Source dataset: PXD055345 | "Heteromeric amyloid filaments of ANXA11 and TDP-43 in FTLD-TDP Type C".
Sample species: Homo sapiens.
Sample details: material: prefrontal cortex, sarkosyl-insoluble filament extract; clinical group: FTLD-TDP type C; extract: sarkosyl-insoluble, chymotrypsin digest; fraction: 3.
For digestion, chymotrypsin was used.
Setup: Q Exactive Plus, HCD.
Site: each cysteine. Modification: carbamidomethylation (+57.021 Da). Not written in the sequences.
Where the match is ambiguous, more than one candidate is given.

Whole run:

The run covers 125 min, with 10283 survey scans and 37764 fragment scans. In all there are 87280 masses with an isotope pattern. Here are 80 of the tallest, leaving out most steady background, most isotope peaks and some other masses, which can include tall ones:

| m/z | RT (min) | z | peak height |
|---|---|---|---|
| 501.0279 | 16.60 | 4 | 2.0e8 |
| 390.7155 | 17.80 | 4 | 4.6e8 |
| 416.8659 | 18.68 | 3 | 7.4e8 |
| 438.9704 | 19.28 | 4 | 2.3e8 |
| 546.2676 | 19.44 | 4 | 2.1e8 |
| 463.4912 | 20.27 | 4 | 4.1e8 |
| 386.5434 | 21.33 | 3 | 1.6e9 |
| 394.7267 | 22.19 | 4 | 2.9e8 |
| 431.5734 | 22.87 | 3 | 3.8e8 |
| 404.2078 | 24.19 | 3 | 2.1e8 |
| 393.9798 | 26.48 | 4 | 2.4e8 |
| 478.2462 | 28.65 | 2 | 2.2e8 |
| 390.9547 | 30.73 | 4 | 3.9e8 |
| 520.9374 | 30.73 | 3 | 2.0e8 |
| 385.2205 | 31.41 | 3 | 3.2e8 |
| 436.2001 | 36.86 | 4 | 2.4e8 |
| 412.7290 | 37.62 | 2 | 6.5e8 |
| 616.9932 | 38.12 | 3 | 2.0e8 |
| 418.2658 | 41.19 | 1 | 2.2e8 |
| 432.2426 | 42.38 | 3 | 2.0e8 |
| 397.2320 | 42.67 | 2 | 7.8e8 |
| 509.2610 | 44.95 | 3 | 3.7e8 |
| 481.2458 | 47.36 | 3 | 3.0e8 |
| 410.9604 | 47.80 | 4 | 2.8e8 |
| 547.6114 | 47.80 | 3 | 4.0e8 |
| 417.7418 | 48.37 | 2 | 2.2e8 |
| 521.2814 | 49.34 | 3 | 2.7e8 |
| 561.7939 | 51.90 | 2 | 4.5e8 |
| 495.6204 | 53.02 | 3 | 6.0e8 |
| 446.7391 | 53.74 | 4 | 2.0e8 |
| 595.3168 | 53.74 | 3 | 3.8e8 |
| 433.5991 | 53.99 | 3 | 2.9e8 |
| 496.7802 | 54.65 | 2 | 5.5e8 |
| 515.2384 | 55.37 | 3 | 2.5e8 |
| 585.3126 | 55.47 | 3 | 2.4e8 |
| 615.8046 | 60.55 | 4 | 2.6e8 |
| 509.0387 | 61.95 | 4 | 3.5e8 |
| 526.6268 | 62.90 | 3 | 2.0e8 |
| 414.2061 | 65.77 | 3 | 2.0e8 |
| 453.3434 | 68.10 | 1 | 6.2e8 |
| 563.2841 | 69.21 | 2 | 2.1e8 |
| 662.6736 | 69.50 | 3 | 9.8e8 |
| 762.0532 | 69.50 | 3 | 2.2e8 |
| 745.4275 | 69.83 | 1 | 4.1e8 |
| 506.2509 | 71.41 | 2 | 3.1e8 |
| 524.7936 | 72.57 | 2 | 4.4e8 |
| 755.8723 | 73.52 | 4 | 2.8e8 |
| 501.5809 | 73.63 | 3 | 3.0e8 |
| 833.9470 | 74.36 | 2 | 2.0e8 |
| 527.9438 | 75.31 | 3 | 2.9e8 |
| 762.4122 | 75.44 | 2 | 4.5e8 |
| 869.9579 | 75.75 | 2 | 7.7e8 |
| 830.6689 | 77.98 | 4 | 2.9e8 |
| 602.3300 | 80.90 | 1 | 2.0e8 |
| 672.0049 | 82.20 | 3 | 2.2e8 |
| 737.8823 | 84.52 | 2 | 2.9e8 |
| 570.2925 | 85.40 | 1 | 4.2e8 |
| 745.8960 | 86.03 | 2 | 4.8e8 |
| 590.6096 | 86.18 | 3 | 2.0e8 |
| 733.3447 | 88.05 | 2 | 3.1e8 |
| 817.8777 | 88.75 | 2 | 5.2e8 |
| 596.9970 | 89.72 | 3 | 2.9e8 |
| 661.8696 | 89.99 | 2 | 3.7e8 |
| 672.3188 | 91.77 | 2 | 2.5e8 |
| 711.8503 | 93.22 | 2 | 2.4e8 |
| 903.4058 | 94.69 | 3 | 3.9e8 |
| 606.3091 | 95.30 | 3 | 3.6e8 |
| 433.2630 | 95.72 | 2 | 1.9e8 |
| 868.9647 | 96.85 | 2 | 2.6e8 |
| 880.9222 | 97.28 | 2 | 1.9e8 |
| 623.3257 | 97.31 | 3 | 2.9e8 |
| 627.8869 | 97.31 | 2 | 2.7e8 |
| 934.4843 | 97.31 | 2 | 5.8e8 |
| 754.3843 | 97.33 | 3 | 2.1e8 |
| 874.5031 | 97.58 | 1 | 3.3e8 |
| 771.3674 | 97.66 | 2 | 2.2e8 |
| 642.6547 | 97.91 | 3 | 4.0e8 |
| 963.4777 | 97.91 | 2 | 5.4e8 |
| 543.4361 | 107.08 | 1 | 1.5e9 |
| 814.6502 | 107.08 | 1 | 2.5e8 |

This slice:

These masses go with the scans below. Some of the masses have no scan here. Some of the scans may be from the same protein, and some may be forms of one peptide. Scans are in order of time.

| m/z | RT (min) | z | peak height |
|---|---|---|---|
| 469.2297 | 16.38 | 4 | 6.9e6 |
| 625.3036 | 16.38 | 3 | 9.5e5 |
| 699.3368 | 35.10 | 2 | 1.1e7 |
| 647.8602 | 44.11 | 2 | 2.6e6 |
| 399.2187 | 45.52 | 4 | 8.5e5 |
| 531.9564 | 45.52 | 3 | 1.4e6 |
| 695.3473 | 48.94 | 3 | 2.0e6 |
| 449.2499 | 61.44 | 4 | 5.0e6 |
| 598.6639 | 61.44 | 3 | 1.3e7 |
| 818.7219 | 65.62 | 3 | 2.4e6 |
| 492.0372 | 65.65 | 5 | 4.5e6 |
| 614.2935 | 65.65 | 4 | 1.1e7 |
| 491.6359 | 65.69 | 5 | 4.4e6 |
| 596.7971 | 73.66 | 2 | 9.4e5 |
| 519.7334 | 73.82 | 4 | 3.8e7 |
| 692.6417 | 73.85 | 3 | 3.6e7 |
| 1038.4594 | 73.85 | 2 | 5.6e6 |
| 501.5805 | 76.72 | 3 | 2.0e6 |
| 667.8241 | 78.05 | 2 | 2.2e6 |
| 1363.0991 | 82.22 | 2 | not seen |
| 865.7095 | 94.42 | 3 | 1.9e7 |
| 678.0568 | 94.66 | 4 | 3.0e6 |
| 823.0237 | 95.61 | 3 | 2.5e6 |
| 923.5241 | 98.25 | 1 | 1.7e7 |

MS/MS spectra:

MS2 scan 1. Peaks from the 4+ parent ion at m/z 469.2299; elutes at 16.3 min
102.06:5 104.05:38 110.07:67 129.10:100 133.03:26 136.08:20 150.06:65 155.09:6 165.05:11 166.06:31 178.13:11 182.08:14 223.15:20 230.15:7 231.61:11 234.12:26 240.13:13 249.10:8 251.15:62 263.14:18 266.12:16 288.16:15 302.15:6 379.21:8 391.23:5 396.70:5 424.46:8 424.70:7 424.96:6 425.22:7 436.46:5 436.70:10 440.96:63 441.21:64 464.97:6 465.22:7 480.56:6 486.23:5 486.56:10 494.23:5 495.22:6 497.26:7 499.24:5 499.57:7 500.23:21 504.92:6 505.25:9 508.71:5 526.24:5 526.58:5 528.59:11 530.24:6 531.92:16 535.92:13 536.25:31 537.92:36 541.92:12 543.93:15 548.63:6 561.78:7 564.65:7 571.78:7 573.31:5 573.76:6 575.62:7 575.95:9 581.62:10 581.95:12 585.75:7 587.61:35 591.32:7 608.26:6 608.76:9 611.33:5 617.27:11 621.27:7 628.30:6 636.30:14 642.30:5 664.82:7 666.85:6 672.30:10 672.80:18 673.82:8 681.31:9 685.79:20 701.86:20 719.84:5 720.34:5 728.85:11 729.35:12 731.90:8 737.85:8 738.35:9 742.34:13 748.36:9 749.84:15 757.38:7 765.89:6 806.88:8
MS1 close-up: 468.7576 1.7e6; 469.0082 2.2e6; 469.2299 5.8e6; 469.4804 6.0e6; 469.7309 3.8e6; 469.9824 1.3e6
Assigned peaks: imm(E) = 102.06, imm(M) = 104.05, imm(H) = 110.07, y1 = 150.06, a2 = 223.15, b2 = 251.15, y2 = 263.14, b5++ = 302.15, b3 = 379.21, y3 = 391.23, y14++++ = 440.96, y14++++ isotope = 441.21, precursor-NH3++++ = 464.97, precursor-NH3++++ isotope = 465.22, b12+++ = 495.22, y12+++ = 499.24, y12+++ isotope = 499.57, b13+++ = 537.92, y13+++ = 541.92, y9++ = 571.78, y5-H2O = 573.31, b9++ = 573.76, b14+++ = 575.62, b14+++ isotope = 575.95, y14+++ = 587.61, y5 = 591.32, y10++ = 636.30, b10++ = 642.30, b12++ = 742.34, y12++ = 748.36
Match: LHQSHEEREHAEKLM (99%)

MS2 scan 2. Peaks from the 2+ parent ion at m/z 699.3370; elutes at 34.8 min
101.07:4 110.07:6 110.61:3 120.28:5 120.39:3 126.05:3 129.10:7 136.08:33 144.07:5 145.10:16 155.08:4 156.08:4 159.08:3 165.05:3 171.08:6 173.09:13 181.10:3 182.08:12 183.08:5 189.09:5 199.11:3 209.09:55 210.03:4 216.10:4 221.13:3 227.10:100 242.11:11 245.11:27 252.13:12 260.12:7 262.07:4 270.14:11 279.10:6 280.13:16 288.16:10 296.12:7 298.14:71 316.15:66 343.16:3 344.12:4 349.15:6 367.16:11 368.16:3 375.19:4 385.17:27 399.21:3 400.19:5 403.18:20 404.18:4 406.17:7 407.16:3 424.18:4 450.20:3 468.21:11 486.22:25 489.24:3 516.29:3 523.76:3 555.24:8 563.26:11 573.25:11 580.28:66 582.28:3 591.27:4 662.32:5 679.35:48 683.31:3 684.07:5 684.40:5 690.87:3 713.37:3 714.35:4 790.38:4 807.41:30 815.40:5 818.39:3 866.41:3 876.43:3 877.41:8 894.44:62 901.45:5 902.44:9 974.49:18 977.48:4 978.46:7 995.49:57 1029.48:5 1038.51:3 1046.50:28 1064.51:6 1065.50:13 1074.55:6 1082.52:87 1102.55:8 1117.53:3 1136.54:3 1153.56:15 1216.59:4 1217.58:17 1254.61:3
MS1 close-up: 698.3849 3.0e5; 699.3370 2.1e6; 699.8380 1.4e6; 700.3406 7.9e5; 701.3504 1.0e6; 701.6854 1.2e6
Assigned peaks: imm(Q) = 101.07, imm(Y) = 136.08, b1 = 144.07, TA-CO internal = 145.10, TA-H2O internal = 155.08, AS internal = 159.08, ST-H2O internal = 171.08, TA internal = 173.09, y1 = 182.08, ST internal = 189.09, SQ internal = 216.10, b2-H2O = 227.10, TAS-H2O internal = 242.11, b2 = 245.11, TAS internal = 260.12, y2-NH3 = 279.10, a3 = 288.16, y2 = 296.12, b3-H2O = 298.14, b3 = 316.15, a4 = 375.19, b4-H2O = 385.17, RQN internal = 399.21, b4 = 403.18, STSQ internal = 404.18, y3-H2O = 406.17, y3-NH3 = 407.16, y3 = 424.18, b5-H2O = 486.22, y8-H2O++ = 489.24, y4-NH3 = 563.26, b6-H2O = 573.25, y4 = 580.28, y5-NH3 = 662.32, y5 = 679.35, y6-NH3 = 790.38, y6 = 807.41, b8 = 818.39, y7-H2O = 876.43, y7-NH3 = 877.41, y7 = 894.44, b9 = 974.49, y8-H2O = 977.48, y8-NH3 = 978.46, y8 = 995.49, y9-H2O = 1064.51, y9-NH3 = 1065.50, a10 = 1074.55, y9 = 1082.52, b10 = 1102.55, y10 = 1153.56, b11 = 1216.59, y11 = 1254.61
Match: (ac)-TTASTSQVRQNY (99%)

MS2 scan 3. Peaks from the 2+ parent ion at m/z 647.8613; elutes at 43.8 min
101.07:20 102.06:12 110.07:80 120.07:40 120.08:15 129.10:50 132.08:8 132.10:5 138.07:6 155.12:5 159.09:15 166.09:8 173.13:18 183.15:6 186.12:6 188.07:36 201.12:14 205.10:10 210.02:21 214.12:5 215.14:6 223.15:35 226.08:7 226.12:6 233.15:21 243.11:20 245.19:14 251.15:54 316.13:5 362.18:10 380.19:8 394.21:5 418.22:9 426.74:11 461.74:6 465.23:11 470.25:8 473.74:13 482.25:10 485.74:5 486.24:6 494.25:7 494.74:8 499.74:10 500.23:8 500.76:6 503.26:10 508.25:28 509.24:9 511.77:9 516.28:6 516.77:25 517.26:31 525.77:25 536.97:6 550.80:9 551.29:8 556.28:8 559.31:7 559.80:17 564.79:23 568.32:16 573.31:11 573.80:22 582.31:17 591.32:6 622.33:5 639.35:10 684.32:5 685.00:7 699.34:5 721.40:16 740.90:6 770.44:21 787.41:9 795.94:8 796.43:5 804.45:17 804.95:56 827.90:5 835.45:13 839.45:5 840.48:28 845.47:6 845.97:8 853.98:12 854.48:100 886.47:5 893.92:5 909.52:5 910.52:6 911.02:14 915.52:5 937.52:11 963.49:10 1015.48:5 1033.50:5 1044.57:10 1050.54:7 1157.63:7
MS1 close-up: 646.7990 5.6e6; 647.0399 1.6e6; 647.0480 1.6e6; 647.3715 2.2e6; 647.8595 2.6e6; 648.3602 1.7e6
Assigned peaks: imm(Q) = 101.07, imm(E) = 102.06, imm(H) = 110.07, y1 = 132.10, a2 = 223.15, y2 = 245.19, b2 = 251.15, b3-H2O = 362.18, b3 = 380.19, b7++ = 418.22, b8-NH3++ = 473.74, b8++ = 482.25, b9-H2O++ = 516.77, b9-NH3++ = 517.26, b9++ = 525.77, b10-H2O++ = 573.31, b10-NH3++ = 573.80, b10++ = 582.31, b5 = 622.33, precursor-NH3++ = 639.35, b6 = 721.40, b7 = 835.45, y8 = 915.52, b8 = 963.49, b9-NH3 = 1033.50, y9 = 1044.57, b9 = 1050.54
Match: HLEKNVNQSLL (99%)

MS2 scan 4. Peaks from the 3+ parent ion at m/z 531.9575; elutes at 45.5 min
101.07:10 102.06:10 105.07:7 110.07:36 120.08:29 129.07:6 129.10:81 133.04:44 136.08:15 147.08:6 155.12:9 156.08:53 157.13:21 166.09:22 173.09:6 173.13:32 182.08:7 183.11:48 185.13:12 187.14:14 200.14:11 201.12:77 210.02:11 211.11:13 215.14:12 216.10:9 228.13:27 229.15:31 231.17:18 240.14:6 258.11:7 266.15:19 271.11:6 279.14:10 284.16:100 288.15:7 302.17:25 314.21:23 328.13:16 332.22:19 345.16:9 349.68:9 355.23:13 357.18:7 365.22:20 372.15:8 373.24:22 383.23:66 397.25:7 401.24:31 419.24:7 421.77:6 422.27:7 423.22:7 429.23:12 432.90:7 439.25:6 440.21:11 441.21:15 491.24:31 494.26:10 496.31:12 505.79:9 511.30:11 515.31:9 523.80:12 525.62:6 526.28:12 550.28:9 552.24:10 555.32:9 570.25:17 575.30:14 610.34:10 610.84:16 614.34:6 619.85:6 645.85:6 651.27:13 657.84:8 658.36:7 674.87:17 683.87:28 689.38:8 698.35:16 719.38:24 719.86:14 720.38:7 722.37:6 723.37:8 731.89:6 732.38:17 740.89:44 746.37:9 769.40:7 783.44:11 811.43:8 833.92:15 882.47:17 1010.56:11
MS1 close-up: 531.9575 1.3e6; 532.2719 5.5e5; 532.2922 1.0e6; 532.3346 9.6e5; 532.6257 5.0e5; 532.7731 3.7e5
Assigned peaks: imm(Q) = 101.07, imm(E) = 102.06, imm(H) = 110.07, y1 = 156.08, a2 = 200.14, b2-NH3 = 211.11, b2 = 228.13, y2 = 271.11, y3 = 328.13, y6++ = 349.68, b3 = 357.18, NEQ internal = 372.15, y4 = 441.21, y13+++ = 494.26, y9++ = 505.79, precursor-NH3+++ = 526.28, y5-H2O = 552.24, y10++ = 555.32, y5 = 570.25, y11-H2O++ = 610.34, y11-NH3++ = 610.84, y12-H2O++ = 674.87, y12++ = 683.87, y6 = 698.35, y13-H2O++ = 731.89, y13-NH3++ = 732.38, y13++ = 740.89, b7 = 783.44, y7 = 811.43, y8 = 882.47, y9 = 1010.56
Match: LNEQVKAIKELGDH (99%)

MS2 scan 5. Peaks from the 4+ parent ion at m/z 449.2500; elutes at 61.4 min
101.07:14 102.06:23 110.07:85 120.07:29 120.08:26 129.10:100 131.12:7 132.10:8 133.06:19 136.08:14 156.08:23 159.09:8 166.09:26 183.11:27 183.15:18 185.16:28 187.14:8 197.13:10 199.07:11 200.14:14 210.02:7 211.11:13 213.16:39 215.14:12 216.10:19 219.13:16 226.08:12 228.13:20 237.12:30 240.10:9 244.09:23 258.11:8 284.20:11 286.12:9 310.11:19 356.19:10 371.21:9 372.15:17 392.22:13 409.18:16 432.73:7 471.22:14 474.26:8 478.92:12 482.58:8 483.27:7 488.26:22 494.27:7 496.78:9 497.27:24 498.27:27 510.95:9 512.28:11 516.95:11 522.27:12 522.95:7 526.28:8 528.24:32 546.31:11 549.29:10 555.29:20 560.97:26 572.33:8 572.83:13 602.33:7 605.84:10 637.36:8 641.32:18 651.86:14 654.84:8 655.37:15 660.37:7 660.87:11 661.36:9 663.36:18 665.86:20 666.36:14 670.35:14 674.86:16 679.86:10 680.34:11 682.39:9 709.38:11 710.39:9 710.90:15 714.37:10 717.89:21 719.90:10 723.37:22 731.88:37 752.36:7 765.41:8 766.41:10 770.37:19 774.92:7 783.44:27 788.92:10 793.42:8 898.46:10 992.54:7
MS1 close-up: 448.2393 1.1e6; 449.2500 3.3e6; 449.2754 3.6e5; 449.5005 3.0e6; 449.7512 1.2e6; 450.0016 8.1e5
Relative to scan 4, this peptide measures about 200.12 Da heavier. The peaks in common include scan 4's b2 and b7. Moved by the same mass: that scan's y1 to 356.19 (y3 here), y2 to 471.22 (y4 here), y3 to 528.24 (y5 here), y4 to 641.32 (y6 here), y5 to 770.37 (y7 here).
Assigned peaks: imm(Q) = 101.07, y1-H2O = 102.06, imm(H) = 110.07, y1 = 120.07, a2 = 200.14, b2-NH3 = 211.11, y2 = 219.13, b2 = 228.13, GDH internal = 310.11, y3 = 356.19, NEQ internal = 372.15, b7++ = 392.22, GDHV internal = 409.18, y4 = 471.22, y9-H2O++ = 497.27, y14+++ = 522.95, y5 = 528.24, y15+++ = 560.97, y11++ = 605.84, y6 = 641.32, b13-H2O++ = 710.90, b13++ = 719.90, y7-H2O = 752.36, b7-NH3 = 766.41, y7 = 770.37, y14-H2O++ = 774.92, b7 = 783.44, y8 = 898.46
Match: LNEQVKAIKELGDHVT (99%)

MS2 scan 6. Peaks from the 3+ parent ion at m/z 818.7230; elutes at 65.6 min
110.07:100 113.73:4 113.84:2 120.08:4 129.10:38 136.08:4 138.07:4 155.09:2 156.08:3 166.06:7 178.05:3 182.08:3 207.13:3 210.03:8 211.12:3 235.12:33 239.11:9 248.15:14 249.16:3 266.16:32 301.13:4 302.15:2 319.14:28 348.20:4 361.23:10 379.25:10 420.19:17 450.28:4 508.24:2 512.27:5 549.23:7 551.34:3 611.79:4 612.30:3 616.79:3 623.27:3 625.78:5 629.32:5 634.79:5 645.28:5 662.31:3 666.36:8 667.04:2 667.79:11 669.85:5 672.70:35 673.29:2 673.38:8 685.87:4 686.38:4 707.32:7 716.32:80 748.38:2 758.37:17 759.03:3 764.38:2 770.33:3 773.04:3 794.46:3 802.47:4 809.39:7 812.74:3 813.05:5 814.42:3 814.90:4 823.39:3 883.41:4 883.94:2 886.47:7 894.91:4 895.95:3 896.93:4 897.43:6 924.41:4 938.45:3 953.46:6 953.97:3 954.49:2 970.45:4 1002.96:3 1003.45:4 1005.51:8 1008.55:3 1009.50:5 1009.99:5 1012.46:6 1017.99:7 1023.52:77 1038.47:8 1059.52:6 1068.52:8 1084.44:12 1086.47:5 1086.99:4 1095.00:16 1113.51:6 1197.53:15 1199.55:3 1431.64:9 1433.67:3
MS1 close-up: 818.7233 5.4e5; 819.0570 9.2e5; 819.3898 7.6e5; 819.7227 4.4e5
Assigned peaks: imm(H) = 110.07, imm(F) = 120.08, imm(Y) = 136.08, y1 = 182.08, PH-CO internal = 207.13, TH-CO internal = 211.12, PH internal = 235.12, TH internal = 239.11, b2-H2O = 248.15, b2 = 266.16, y2-H2O = 301.13, y2 = 319.14, PHL internal = 348.20, b3-H2O = 361.23, b3 = 379.25, y3 = 420.19, b4 = 450.28, PHLC internal = 508.24, b9++ = 512.27, y4 = 549.23, b11++ = 629.32, y5 = 662.31, b6 = 666.36, y10++ = 667.79, b12++ = 685.87, y11-H2O++ = 707.32, y11++ = 716.32, PHLCDF internal = 770.33, y19+++ = 773.04, b7 = 794.46, y6 = 809.39, precursor-NH3+++ = 813.05, b14++ = 823.39, y14++ = 894.91, b15++ = 896.93, b15++ isotope = 897.43, y7 = 924.41, b16++ = 953.46, b9-H2O = 1005.51, b17++ = 1017.99, b9 = 1023.52, y17++ = 1038.47, b18-H2O++ = 1059.52, b18++ = 1068.52, y8 = 1084.44, y18++ = 1095.00, y9 = 1197.53, y11 = 1431.64
Match: HKLATDKNDPHLCDFIETHY (99%)

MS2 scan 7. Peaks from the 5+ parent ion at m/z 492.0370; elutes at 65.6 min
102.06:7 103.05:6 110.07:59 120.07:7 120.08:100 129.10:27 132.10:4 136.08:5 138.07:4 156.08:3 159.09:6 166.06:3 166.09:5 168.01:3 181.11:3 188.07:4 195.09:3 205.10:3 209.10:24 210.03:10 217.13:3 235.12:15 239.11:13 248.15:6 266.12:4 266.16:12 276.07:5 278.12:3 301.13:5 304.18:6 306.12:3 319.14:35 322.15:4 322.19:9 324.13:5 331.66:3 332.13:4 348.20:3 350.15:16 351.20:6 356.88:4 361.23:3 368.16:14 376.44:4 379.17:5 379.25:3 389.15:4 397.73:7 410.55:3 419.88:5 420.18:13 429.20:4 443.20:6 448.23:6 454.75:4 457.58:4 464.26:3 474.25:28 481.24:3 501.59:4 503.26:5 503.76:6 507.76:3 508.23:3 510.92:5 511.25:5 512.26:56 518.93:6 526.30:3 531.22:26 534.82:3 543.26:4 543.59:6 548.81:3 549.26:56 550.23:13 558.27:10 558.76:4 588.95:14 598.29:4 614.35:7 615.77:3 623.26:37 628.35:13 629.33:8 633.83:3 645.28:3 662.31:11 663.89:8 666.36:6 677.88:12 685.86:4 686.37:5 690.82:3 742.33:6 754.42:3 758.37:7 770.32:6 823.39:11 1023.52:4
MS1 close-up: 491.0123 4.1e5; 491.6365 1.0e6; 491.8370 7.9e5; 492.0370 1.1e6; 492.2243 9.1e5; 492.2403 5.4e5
Assigned peaks: imm(E) = 102.06, imm(H) = 110.07, imm(F) = 120.08, imm(Y) = 136.08, b4-NH3++ = 217.13, PH internal = 235.12, TH internal = 239.11, b2-H2O = 248.15, y4-H2O++ = 266.12, b2 = 266.16, CD internal = 276.07, y2-H2O = 301.13, y2 = 319.14, y5++ = 331.66, PHL internal = 348.20, DPH internal = 350.15, b3-H2O = 361.23, ETH internal = 368.16, b3 = 379.25, LCD internal = 389.15, b7++ = 397.73, b11+++ = 419.88, y3 = 420.18, b8++ = 454.75, b12+++ = 457.58, IETH internal = 481.24, b9-H2O++ = 503.26, b9-NH3++ = 503.76, PHLC internal = 508.23, b13+++ = 510.92, b13+++ isotope = 511.25, b9++ = 512.26, y4-H2O = 531.22, b14+++ = 549.26, b15+++ = 598.29, PHLCD internal = 623.26, b11++ = 629.33, y5 = 662.31, b6 = 666.36, b12++ = 685.86, b12++ isotope = 686.37, b19+++ = 758.37, PHLCDF internal = 770.32, b14++ = 823.39, b9 = 1023.52
Match: HKLATDKNDPHLCDFIETHY as its M+2 isotope (99%)

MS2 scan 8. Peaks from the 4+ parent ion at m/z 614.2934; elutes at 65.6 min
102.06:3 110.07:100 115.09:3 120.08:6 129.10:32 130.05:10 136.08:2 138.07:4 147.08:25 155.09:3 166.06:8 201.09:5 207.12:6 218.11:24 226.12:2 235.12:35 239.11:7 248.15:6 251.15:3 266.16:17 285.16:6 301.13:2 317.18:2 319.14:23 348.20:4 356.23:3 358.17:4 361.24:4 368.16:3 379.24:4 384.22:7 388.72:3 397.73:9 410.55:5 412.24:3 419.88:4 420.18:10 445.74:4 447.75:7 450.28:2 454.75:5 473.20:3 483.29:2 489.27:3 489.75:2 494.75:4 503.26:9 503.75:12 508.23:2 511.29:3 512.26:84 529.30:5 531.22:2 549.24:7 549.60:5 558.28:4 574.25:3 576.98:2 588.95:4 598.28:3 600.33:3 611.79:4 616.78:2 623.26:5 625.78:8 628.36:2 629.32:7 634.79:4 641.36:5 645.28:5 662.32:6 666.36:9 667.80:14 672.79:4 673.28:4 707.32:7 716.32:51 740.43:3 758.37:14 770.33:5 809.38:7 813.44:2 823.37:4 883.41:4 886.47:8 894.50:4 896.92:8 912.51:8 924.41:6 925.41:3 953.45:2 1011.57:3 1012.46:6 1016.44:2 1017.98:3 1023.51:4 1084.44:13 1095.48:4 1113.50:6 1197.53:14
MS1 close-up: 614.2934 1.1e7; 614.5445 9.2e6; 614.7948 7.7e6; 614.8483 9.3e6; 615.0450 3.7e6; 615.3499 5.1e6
The same neutral mass as scan 6, at another charge and at about the same time. Recurring here: that scan's y4, y5, y6, y7, y8, y9, y10++ and y11++.
Assigned peaks: imm(E) = 102.06, imm(H) = 110.07, imm(F) = 120.08, imm(Y) = 136.08, PH-CO internal = 207.12, PH internal = 235.12, TH internal = 239.11, b2-H2O = 248.15, HL internal = 251.15, b2 = 266.16, y2-H2O = 301.13, y2 = 319.14, PHL internal = 348.20, DKN internal = 358.17, b3-H2O = 361.24, ETH internal = 368.16, b3 = 379.24, b7-H2O++ = 388.72, b7++ = 397.73, b11+++ = 419.88, y3 = 420.18, b8-H2O++ = 445.74, b4 = 450.28, b8++ = 454.75, DKND internal = 473.20, b9-H2O++ = 503.26, b9-NH3++ = 503.75, b9++ = 512.26, y4-H2O = 531.22, y4 = 549.24, b15+++ = 598.28, PHLCD internal = 623.26, b11++ = 629.32, y5 = 662.32, b6 = 666.36, y10++ = 667.80, y11-H2O++ = 707.32, y11++ = 716.32, b19+++ = 758.37, PHLCDF internal = 770.33, y6 = 809.38, b15++ = 896.92, y7 = 924.41, b17++ = 1017.98, b9 = 1023.51, y8 = 1084.44, y9 = 1197.53
Match: HKLATDKNDPHLCDFIETHY (99%)

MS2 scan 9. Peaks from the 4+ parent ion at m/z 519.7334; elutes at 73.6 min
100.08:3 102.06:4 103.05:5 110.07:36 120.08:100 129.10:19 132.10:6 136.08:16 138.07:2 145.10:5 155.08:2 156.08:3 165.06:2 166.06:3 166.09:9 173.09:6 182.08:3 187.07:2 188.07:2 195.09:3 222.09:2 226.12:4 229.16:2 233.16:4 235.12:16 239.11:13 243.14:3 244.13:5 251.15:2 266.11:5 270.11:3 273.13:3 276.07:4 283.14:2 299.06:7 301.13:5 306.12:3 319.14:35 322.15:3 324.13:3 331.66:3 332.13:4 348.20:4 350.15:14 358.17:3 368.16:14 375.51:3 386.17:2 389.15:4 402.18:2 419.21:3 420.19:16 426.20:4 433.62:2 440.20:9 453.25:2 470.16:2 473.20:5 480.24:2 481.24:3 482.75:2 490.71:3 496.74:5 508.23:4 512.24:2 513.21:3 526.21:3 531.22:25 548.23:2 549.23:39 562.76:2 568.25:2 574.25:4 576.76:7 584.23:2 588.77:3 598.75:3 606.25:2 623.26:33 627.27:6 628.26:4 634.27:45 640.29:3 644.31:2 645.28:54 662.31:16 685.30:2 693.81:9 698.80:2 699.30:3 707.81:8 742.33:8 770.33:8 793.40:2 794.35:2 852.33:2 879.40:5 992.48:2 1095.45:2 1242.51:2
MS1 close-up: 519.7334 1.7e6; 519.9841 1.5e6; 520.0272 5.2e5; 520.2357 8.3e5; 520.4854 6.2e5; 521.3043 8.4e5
Against scan 8, the neutral mass is about 378.24 Da lighter. The peaks in common include scan 8's y2, y3, y4 and y5. Moved by the same mass, divided by the ion's charge: that scan's b9 to 645.28 (b6 here), b11++ to 440.20 (b8++ here), b15++ to 707.81 (b12++ here).
Assigned peaks: imm(E) = 102.06, imm(H) = 110.07, imm(F) = 120.08, imm(Y) = 136.08, a2 = 145.10, b2-H2O = 155.08, b2 = 173.09, y1 = 182.08, PH internal = 235.12, TH internal = 239.11, IE internal = 243.14, DK internal = 244.13, HL internal = 251.15, y4-H2O++ = 266.11, b3-H2O = 270.11, CD internal = 276.07, y2-H2O = 301.13, y2 = 319.14, y5++ = 331.66, PHL internal = 348.20, DPH internal = 350.15, DKN internal = 358.17, ETH internal = 368.16, LCD internal = 389.15, y3-H2O = 402.18, y3 = 420.19, b8++ = 440.20, DKND internal = 473.20, IETH internal = 481.24, b9++ = 496.74, PHLC internal = 508.23, b5-H2O = 512.24, HLCD internal = 526.21, y4-H2O = 531.22, y4 = 549.23, b10-NH3++ = 568.25, b10++ = 576.76, PHLCD internal = 623.26, b6-H2O = 627.27, b6-NH3 = 628.26, b11++ = 634.27, y5-H2O = 644.31, b6 = 645.28, y5 = 662.31, b12-H2O++ = 698.80, b12-NH3++ = 699.30, b12++ = 707.81, b7 = 742.33, PHLCDF internal = 770.33, b8 = 879.40, b9 = 992.48
Match: ATDKNDPHLCDFIETHY (99%)

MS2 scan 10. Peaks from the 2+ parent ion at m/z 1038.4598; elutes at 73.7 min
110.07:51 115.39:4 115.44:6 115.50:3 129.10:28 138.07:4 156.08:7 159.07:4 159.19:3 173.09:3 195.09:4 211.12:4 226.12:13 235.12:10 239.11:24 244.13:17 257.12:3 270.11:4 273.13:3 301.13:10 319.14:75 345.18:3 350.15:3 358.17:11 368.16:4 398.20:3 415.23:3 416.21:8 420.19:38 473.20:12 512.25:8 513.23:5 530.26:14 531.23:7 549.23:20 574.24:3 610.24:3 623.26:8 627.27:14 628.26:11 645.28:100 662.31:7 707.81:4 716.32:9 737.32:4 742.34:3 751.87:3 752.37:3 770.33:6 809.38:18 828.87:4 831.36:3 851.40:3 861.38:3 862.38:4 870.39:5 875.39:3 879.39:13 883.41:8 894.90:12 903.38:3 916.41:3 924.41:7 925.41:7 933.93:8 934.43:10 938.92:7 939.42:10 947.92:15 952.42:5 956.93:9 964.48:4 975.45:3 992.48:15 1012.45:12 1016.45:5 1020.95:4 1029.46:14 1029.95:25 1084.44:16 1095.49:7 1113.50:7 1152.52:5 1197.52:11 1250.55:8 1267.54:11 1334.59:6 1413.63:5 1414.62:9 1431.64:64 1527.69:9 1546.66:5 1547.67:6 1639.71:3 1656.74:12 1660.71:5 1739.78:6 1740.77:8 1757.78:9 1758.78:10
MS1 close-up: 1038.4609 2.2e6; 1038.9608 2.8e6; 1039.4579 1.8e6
Same neutral mass as scan 9, in a different charge state and at about the same time. Shared peaks include that scan's b7, b8, b9, b12++, y2, y3, y4 and y5.
Assigned peaks: imm(H) = 110.07, b2 = 173.09, TH-CO internal = 211.12, PH internal = 235.12, TH internal = 239.11, DK internal = 244.13, b3-H2O = 270.11, y2-H2O = 301.13, y2 = 319.14, TDK internal = 345.18, DPH internal = 350.15, DKN internal = 358.17, ETH internal = 368.16, b4-H2O = 398.20, b4 = 416.21, y3 = 420.19, DKND internal = 473.20, b5-H2O = 512.25, b5-NH3 = 513.23, b5 = 530.26, y4 = 549.23, PHLCD internal = 623.26, b6-H2O = 627.27, b6-NH3 = 628.26, b6 = 645.28, y5 = 662.31, b12++ = 707.81, y11++ = 716.32, b7 = 742.34, PHLCDF internal = 770.33, y6 = 809.38, b14++ = 828.87, a8 = 851.40, b8-H2O = 861.38, b15-H2O++ = 870.39, b8 = 879.39, y14++ = 894.90, y7 = 924.41, y7 isotope = 925.41, b16-H2O++ = 938.92, b16-NH3++ = 939.42, b16++ = 947.92, y15++ = 952.42, a9 = 964.48, b9-NH3 = 975.45, b9 = 992.48, precursor-H2O++ = 1029.46, precursor-NH3++ = 1029.95, y8 = 1084.44, b10 = 1152.52, y9 = 1197.52, b11 = 1267.54, y10 = 1334.59, y11-H2O = 1413.63, y11-H2O isotope = 1414.62, y11 = 1431.64, b13 = 1527.69, y12 = 1546.66, y12 isotope = 1547.67, b14-NH3 = 1639.71, b14 = 1656.74, y13 = 1660.71, b15-H2O = 1739.78, b15 = 1757.78, b15 isotope = 1758.78
Match: ATDKNDPHLCDFIETHY (99%)

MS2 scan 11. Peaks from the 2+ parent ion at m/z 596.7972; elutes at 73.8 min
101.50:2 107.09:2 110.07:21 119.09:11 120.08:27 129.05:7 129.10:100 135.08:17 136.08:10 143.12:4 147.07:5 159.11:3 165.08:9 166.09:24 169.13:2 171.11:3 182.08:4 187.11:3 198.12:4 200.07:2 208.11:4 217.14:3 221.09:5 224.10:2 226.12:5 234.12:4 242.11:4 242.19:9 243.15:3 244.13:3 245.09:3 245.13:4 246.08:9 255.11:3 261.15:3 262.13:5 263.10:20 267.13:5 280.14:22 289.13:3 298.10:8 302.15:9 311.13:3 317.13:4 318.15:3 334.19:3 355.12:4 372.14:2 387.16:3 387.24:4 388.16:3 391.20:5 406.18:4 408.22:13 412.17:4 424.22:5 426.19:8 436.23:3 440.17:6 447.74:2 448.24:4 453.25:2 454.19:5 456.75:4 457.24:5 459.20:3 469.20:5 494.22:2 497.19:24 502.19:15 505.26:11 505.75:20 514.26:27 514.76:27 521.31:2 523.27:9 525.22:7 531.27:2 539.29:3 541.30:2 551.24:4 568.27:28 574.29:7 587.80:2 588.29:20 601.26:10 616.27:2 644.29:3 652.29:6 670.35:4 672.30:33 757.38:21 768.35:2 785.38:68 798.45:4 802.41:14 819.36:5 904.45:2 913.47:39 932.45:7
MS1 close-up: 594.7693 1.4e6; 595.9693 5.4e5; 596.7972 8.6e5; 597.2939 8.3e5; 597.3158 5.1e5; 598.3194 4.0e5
Assigned peaks: imm(F) = 120.08, y1 = 166.09, b2-NH3 = 255.11, y2-NH3 = 263.10, b3 = 387.16, y3-NH3 = 391.20, y3 = 408.22, b8-H2O++ = 448.24, b8++ = 457.24, b4 = 502.19, b9-H2O++ = 505.26, b9-NH3++ = 505.75, b9++ = 514.26, y4 = 521.31, y9++ = 539.29, precursor-H2O++ = 587.80, precursor-NH3++ = 588.29, b5 = 601.26, b6 = 672.30, a7 = 757.38, b7-NH3 = 768.35, b7 = 785.38, b8 = 913.47
Match: DRDDVALKNF (90%)

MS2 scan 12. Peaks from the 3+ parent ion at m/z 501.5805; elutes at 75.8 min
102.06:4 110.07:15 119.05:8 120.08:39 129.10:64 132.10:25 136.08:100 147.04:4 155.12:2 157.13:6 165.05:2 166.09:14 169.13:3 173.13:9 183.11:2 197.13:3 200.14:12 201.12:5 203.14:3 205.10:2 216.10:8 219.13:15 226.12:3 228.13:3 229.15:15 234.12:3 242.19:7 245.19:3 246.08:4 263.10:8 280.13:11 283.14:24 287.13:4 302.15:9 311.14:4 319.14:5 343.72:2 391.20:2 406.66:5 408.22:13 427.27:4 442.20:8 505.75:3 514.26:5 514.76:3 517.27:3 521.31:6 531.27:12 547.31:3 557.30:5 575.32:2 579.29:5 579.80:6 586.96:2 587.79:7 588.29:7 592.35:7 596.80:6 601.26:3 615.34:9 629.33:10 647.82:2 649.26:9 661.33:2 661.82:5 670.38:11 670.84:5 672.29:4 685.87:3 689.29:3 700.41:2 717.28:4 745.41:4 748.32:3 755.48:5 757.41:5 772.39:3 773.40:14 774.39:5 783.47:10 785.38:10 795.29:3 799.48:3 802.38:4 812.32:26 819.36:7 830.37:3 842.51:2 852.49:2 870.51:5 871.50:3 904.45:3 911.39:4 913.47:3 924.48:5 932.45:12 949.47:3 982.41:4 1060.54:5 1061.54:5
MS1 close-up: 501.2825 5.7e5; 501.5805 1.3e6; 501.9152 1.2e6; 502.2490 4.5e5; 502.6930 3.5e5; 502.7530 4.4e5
Relative to scan 11, this peptide measures about 310.14 Da heavier. The peaks in common include that scan's y1, y3 and y4. Shifted by that mass: that scan's b4 to 812.32 (b6 here), b5 to 911.39 (b7 here).
Assigned peaks: imm(F) = 120.08, imm(Y) = 136.08, y1 = 166.09, y2-NH3 = 263.10, y2 = 280.13, a2 = 283.14, b2 = 311.14, y3-NH3 = 391.20, b6++ = 406.66, y3 = 408.22, ALKN internal = 427.27, y4 = 521.31, y5-NH3 = 575.32, y10-H2O++ = 587.79, y10-NH3++ = 588.29, y5 = 592.35, y10++ = 596.80, y11-H2O++ = 661.33, y11-NH3++ = 661.82, b6-NH3 = 795.29, b6 = 812.32, y8-NH3 = 904.45, b7 = 911.39, y9-NH3 = 1060.54, y9-NH3 isotope = 1061.54
Match: YFDRDDVALKNF (99%)

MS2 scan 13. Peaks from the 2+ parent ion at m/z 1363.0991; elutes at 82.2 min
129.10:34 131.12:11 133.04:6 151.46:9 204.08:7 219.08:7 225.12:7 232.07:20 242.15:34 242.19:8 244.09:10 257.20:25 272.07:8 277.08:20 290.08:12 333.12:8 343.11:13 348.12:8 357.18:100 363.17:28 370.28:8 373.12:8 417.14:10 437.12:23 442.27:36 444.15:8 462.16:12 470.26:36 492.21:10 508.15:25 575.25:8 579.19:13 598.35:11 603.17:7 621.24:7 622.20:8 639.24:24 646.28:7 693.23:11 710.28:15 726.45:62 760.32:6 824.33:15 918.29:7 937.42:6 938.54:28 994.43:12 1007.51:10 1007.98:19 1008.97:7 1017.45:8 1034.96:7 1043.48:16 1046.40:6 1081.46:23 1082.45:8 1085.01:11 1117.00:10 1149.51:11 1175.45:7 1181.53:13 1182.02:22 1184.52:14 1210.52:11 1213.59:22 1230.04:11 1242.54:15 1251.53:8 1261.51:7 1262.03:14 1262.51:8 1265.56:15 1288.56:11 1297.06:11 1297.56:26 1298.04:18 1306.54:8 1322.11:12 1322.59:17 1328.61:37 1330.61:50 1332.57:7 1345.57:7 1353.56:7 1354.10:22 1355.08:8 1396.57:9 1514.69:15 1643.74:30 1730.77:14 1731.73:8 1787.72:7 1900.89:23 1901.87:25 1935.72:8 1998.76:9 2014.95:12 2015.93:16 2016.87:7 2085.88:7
Assigned peaks: imm(C(cam)) = 133.04, CA-CO internal = 204.08, AM(ox) internal = 219.08, b2-NH3 = 225.12, CA internal = 232.07, b2 = 242.15, IK internal = 242.19, QD internal = 244.09, KK internal = 257.20, EC-H2O internal = 272.07, M(ox)E internal = 277.08, EC internal = 290.08, NAM(ox) internal = 333.12, AM(ox)E internal = 348.12, b3 = 357.18, y3 = 363.17, IKK internal = 370.28, PDC internal = 373.12, DDW internal = 417.14, M(ox)EC internal = 437.12, a4 = 442.27, NAM(ox)E internal = 462.16, b4 = 470.26, y4 = 492.21, AM(ox)EC internal = 508.15, y5-CH4SO = 575.25, b5 = 598.35, PDCDD internal = 603.17, y5-H2O = 621.24, y5 = 639.24, y6-CH4SO = 646.28, y6 = 710.28, b6 = 726.45, y7-CH4SO = 760.32, y7 = 824.33, y8 = 937.42, b8 = 938.54, y9 = 994.43, b17++ = 1007.98, b18-NH3++ = 1034.96, b18++ = 1043.48, y10 = 1081.46, b19++ = 1117.00, b20++ = 1181.53, b20++ isotope = 1182.02, y20++ = 1184.52, y11 = 1210.52, b10 = 1213.59, b21++ = 1261.51, b22-NH3++ = 1288.56, b22++ = 1297.06, y22-NH3++ = 1297.56, b11 = 1328.61, precursor-CH4SO++ = 1330.61, precursor-NH3++ = 1354.10, y12 = 1396.57, b12 = 1514.69, b13 = 1643.74, b14 = 1730.77, b16 = 1900.89, y17 = 1998.76, b17 = 2014.95
Match: LQDIKKPDCDDWESGLNAM(ox)ECAL as its M+1 isotope (99%)

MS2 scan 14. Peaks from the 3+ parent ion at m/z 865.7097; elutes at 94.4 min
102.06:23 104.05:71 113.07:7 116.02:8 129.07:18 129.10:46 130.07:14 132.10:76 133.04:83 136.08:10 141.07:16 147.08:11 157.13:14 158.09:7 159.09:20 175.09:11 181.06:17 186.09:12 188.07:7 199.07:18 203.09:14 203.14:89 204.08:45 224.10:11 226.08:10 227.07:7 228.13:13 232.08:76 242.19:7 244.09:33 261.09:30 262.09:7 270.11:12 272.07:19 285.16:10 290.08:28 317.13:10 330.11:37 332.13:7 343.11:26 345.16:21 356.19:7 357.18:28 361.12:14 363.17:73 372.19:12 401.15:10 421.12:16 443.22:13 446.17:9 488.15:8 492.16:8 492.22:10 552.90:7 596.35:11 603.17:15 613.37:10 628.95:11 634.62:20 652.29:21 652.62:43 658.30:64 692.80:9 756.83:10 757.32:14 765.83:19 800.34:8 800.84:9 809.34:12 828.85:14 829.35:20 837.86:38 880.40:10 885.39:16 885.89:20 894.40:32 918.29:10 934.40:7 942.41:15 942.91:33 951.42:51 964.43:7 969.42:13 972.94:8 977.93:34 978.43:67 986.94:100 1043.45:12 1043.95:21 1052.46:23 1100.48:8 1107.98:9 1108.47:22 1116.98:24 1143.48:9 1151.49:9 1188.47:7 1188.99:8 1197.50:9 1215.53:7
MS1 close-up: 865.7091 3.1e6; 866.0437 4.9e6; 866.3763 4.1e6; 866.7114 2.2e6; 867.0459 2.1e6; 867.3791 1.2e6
Assigned peaks: imm(E) = 102.06, imm(M) = 104.05, y1 = 132.10, imm(C(cam)) = 133.04, NA-CO internal = 158.09, imm(W) = 159.09, AM-CO internal = 175.09, NA internal = 186.09, AM internal = 203.09, y2 = 203.14, CA-CO internal = 204.08, b2-H2O = 226.08, b2-NH3 = 227.07, LN internal = 228.13, CA internal = 232.08, IK internal = 242.19, b2 = 244.09, ME internal = 261.09, EC-CO internal = 262.09, EC-H2O internal = 272.07, GLN internal = 285.16, EC internal = 290.08, NAM internal = 317.13, AME internal = 332.13, ECA-H2O internal = 343.11, y3-H2O = 345.16, GLNA internal = 356.19, b3 = 357.18, ECA internal = 361.12, y3 = 363.17, SGLN internal = 372.19, MEC internal = 421.12, NAME internal = 446.17, PDCD internal = 488.15, AMEC internal = 492.16, y4 = 492.22, b5-NH3 = 596.35, PDCDD internal = 603.17, b5 = 613.37, b11-NH3++ = 692.80, b12-H2O++ = 756.83, b12-NH3++ = 757.32, b12++ = 765.83, b13-H2O++ = 800.34, b13-NH3++ = 800.84, b13++ = 809.34, b14-H2O++ = 828.85, b14-NH3++ = 829.35, b14++ = 837.86, b15-H2O++ = 885.39, b15-NH3++ = 885.89, b15++ = 894.40, b16-H2O++ = 942.41, b16-NH3++ = 942.91, b16++ = 951.42, b17-H2O++ = 977.93, y9 = 978.43, b17++ = 986.94, b18-H2O++ = 1043.45, b18-NH3++ = 1043.95, b18++ = 1052.46, b19-H2O++ = 1107.98, b19-NH3++ = 1108.47, b19++ = 1116.98, b10 = 1215.53
Match: QDIKKPDCDDWESGLNAMECAL (99%)

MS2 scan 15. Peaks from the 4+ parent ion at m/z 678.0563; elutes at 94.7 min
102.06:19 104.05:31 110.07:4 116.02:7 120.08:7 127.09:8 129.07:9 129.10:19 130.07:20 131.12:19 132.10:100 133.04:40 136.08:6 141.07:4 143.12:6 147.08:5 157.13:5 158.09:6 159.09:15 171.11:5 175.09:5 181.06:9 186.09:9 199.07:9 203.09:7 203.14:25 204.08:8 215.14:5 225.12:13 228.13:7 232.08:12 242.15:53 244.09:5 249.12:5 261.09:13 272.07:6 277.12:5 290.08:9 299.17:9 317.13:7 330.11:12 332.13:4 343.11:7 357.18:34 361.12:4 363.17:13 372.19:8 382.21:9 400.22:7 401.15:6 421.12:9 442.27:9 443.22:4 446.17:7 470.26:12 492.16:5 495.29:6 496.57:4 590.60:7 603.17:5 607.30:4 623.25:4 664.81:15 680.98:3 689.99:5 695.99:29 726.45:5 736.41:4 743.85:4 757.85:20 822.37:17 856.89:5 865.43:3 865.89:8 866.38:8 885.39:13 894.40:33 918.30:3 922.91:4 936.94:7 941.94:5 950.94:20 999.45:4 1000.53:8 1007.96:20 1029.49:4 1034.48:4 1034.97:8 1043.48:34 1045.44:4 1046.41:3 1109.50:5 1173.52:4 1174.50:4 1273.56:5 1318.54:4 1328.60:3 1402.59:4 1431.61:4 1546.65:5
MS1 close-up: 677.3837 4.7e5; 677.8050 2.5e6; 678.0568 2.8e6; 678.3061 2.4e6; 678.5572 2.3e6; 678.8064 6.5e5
Assigned peaks: imm(E) = 102.06, imm(M) = 104.05, y1 = 132.10, imm(C(cam)) = 133.04, GL-CO internal = 143.12, NA-CO internal = 158.09, imm(W) = 159.09, GL internal = 171.11, AM-CO internal = 175.09, NA internal = 186.09, AM internal = 203.09, y2 = 203.14, CA-CO internal = 204.08, b2-NH3 = 225.12, LN internal = 228.13, CA internal = 232.08, b2 = 242.15, QD internal = 244.09, ME internal = 261.09, EC-H2O internal = 272.07, EC internal = 290.08, LNA internal = 299.17, NAM internal = 317.13, AME internal = 332.13, ECA-H2O internal = 343.11, b3 = 357.18, ECA internal = 361.12, y3 = 363.17, SGLN internal = 372.19, MEC internal = 421.12, a4 = 442.27, NAME internal = 446.17, b4 = 470.26, AMEC internal = 492.16, PDCDD internal = 603.17, b10++ = 607.30, y5 = 623.25, b11++ = 664.81, b18+++ = 695.99, b6 = 726.45, b12++ = 757.85, b13++ = 822.37, b14-H2O++ = 856.89, b14++ = 865.89, b15-H2O++ = 885.39, b15++ = 894.40, b16-H2O++ = 941.94, b16++ = 950.94, b17-NH3++ = 999.45, b17++ = 1007.96, b18-H2O++ = 1034.48, b18-NH3++ = 1034.97, b18++ = 1043.48, b20++ = 1173.52
Match: LQDIKKPDCDDWESGLNAMECAL as its M+1 isotope (99%)

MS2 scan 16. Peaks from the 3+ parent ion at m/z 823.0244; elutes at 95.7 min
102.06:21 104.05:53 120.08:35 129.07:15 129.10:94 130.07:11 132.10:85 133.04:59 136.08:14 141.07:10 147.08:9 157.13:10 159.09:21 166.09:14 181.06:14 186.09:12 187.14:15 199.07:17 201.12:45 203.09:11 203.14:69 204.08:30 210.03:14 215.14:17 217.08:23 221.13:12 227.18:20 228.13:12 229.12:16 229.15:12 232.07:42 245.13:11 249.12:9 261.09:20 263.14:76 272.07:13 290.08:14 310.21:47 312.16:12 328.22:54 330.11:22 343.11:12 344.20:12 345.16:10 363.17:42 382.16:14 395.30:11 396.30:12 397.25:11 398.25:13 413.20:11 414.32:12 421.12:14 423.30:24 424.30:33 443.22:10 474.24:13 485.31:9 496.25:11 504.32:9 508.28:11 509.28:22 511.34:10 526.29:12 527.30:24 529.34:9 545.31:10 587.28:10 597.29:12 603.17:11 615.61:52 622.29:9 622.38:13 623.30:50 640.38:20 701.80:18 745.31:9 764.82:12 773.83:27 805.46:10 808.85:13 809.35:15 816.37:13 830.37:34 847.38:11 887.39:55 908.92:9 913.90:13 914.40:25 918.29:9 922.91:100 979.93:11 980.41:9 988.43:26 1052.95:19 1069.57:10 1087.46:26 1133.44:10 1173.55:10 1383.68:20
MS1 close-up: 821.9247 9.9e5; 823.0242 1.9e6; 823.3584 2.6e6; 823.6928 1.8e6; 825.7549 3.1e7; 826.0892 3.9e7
Compared with scan 14, this peptide measures about 128.06 Da lighter. Recurring here: that scan's y1, y2 and y3. Moved by the same mass, divided by the ion's charge: scan 14's b3 to 229.12 (b2 here), b5 to 485.31 (b4 here), b10 to 1087.46 (b9 here), b12++ to 701.80 (b11++ here), b13++ to 745.31 (b12++ here).
Assigned peaks: imm(E) = 102.06, imm(M) = 104.05, y1 = 132.10, imm(C(cam)) = 133.04, imm(W) = 159.09, a2 = 201.12, y2 = 203.14, b2 = 229.12, y3-H2O = 345.16, y3 = 363.17, MEC internal = 421.12, b4 = 485.31, PDCDD internal = 603.17, b11++ = 701.80, b12++ = 745.31, b13-H2O++ = 764.82, b13++ = 773.83, b14++ = 830.37, b15++ = 887.39, b16-H2O++ = 913.90, b16-NH3++ = 914.40, b16++ = 922.91, b17++ = 988.43, b18++ = 1052.95, b9 = 1087.46
Match: DIKKPDCDDWESGLNAMECAL (99%)

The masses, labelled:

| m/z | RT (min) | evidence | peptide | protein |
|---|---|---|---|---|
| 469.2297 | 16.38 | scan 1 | LHQSHEEREHAEKLM | FTH1 |
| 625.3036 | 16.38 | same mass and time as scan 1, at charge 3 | LHQSHEEREHAEKLM | FTH1 |
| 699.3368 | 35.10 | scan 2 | (ac)-TTASTSQVRQNY | FTH1 |
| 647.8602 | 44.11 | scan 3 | HLEKNVNQSLL | FTH1 (or a close relative) |
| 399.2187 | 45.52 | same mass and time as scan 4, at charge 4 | LNEQVKAIKELGDH | FTH1 |
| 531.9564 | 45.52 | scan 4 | LNEQVKAIKELGDH | FTH1 |
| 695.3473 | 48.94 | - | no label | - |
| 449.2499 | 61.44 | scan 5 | LNEQVKAIKELGDHVT | FTH1 |
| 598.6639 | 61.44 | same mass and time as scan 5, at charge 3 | LNEQVKAIKELGDHVT | FTH1 |
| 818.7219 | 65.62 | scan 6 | HKLATDKNDPHLCDFIETHY | FTH1 |
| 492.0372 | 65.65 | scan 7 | HKLATDKNDPHLCDFIETHY as its M+2 isotope | FTH1 |
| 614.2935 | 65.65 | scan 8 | HKLATDKNDPHLCDFIETHY | FTH1 |
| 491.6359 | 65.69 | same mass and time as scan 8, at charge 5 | HKLATDKNDPHLCDFIETHY | FTH1 |
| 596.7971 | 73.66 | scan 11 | DRDDVALKNF | FTH1 |
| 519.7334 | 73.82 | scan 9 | ATDKNDPHLCDFIETHY | FTH1 |
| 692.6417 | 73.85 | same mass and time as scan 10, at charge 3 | ATDKNDPHLCDFIETHY | FTH1 |
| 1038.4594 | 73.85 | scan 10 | ATDKNDPHLCDFIETHY | FTH1 |
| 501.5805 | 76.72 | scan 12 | YFDRDDVALKNF | FTH1 |
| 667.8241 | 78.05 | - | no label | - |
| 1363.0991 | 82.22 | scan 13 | LQDIKKPDCDDWESGLNAM(ox)ECAL as its M+1 isotope | FTH1 |
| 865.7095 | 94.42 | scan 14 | QDIKKPDCDDWESGLNAMECAL | FTH1 |
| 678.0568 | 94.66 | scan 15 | LQDIKKPDCDDWESGLNAMECAL as its M+1 isotope | FTH1 |
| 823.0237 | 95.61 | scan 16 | DIKKPDCDDWESGLNAMECAL | FTH1 |
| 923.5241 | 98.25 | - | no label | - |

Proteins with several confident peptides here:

- Scans 1, 2, 3, 4, 5, 6, 7, 8, 9, 10, 11, 12, 13, 14, 15 and 16: 12 peptides of Ferritin heavy chain (FTH1, P02794). These scans cover residues 2-13, 41-52, 57-71, 83-116 and 119-154 of its 183 residues. 1 of the peptides could also come from a close relative.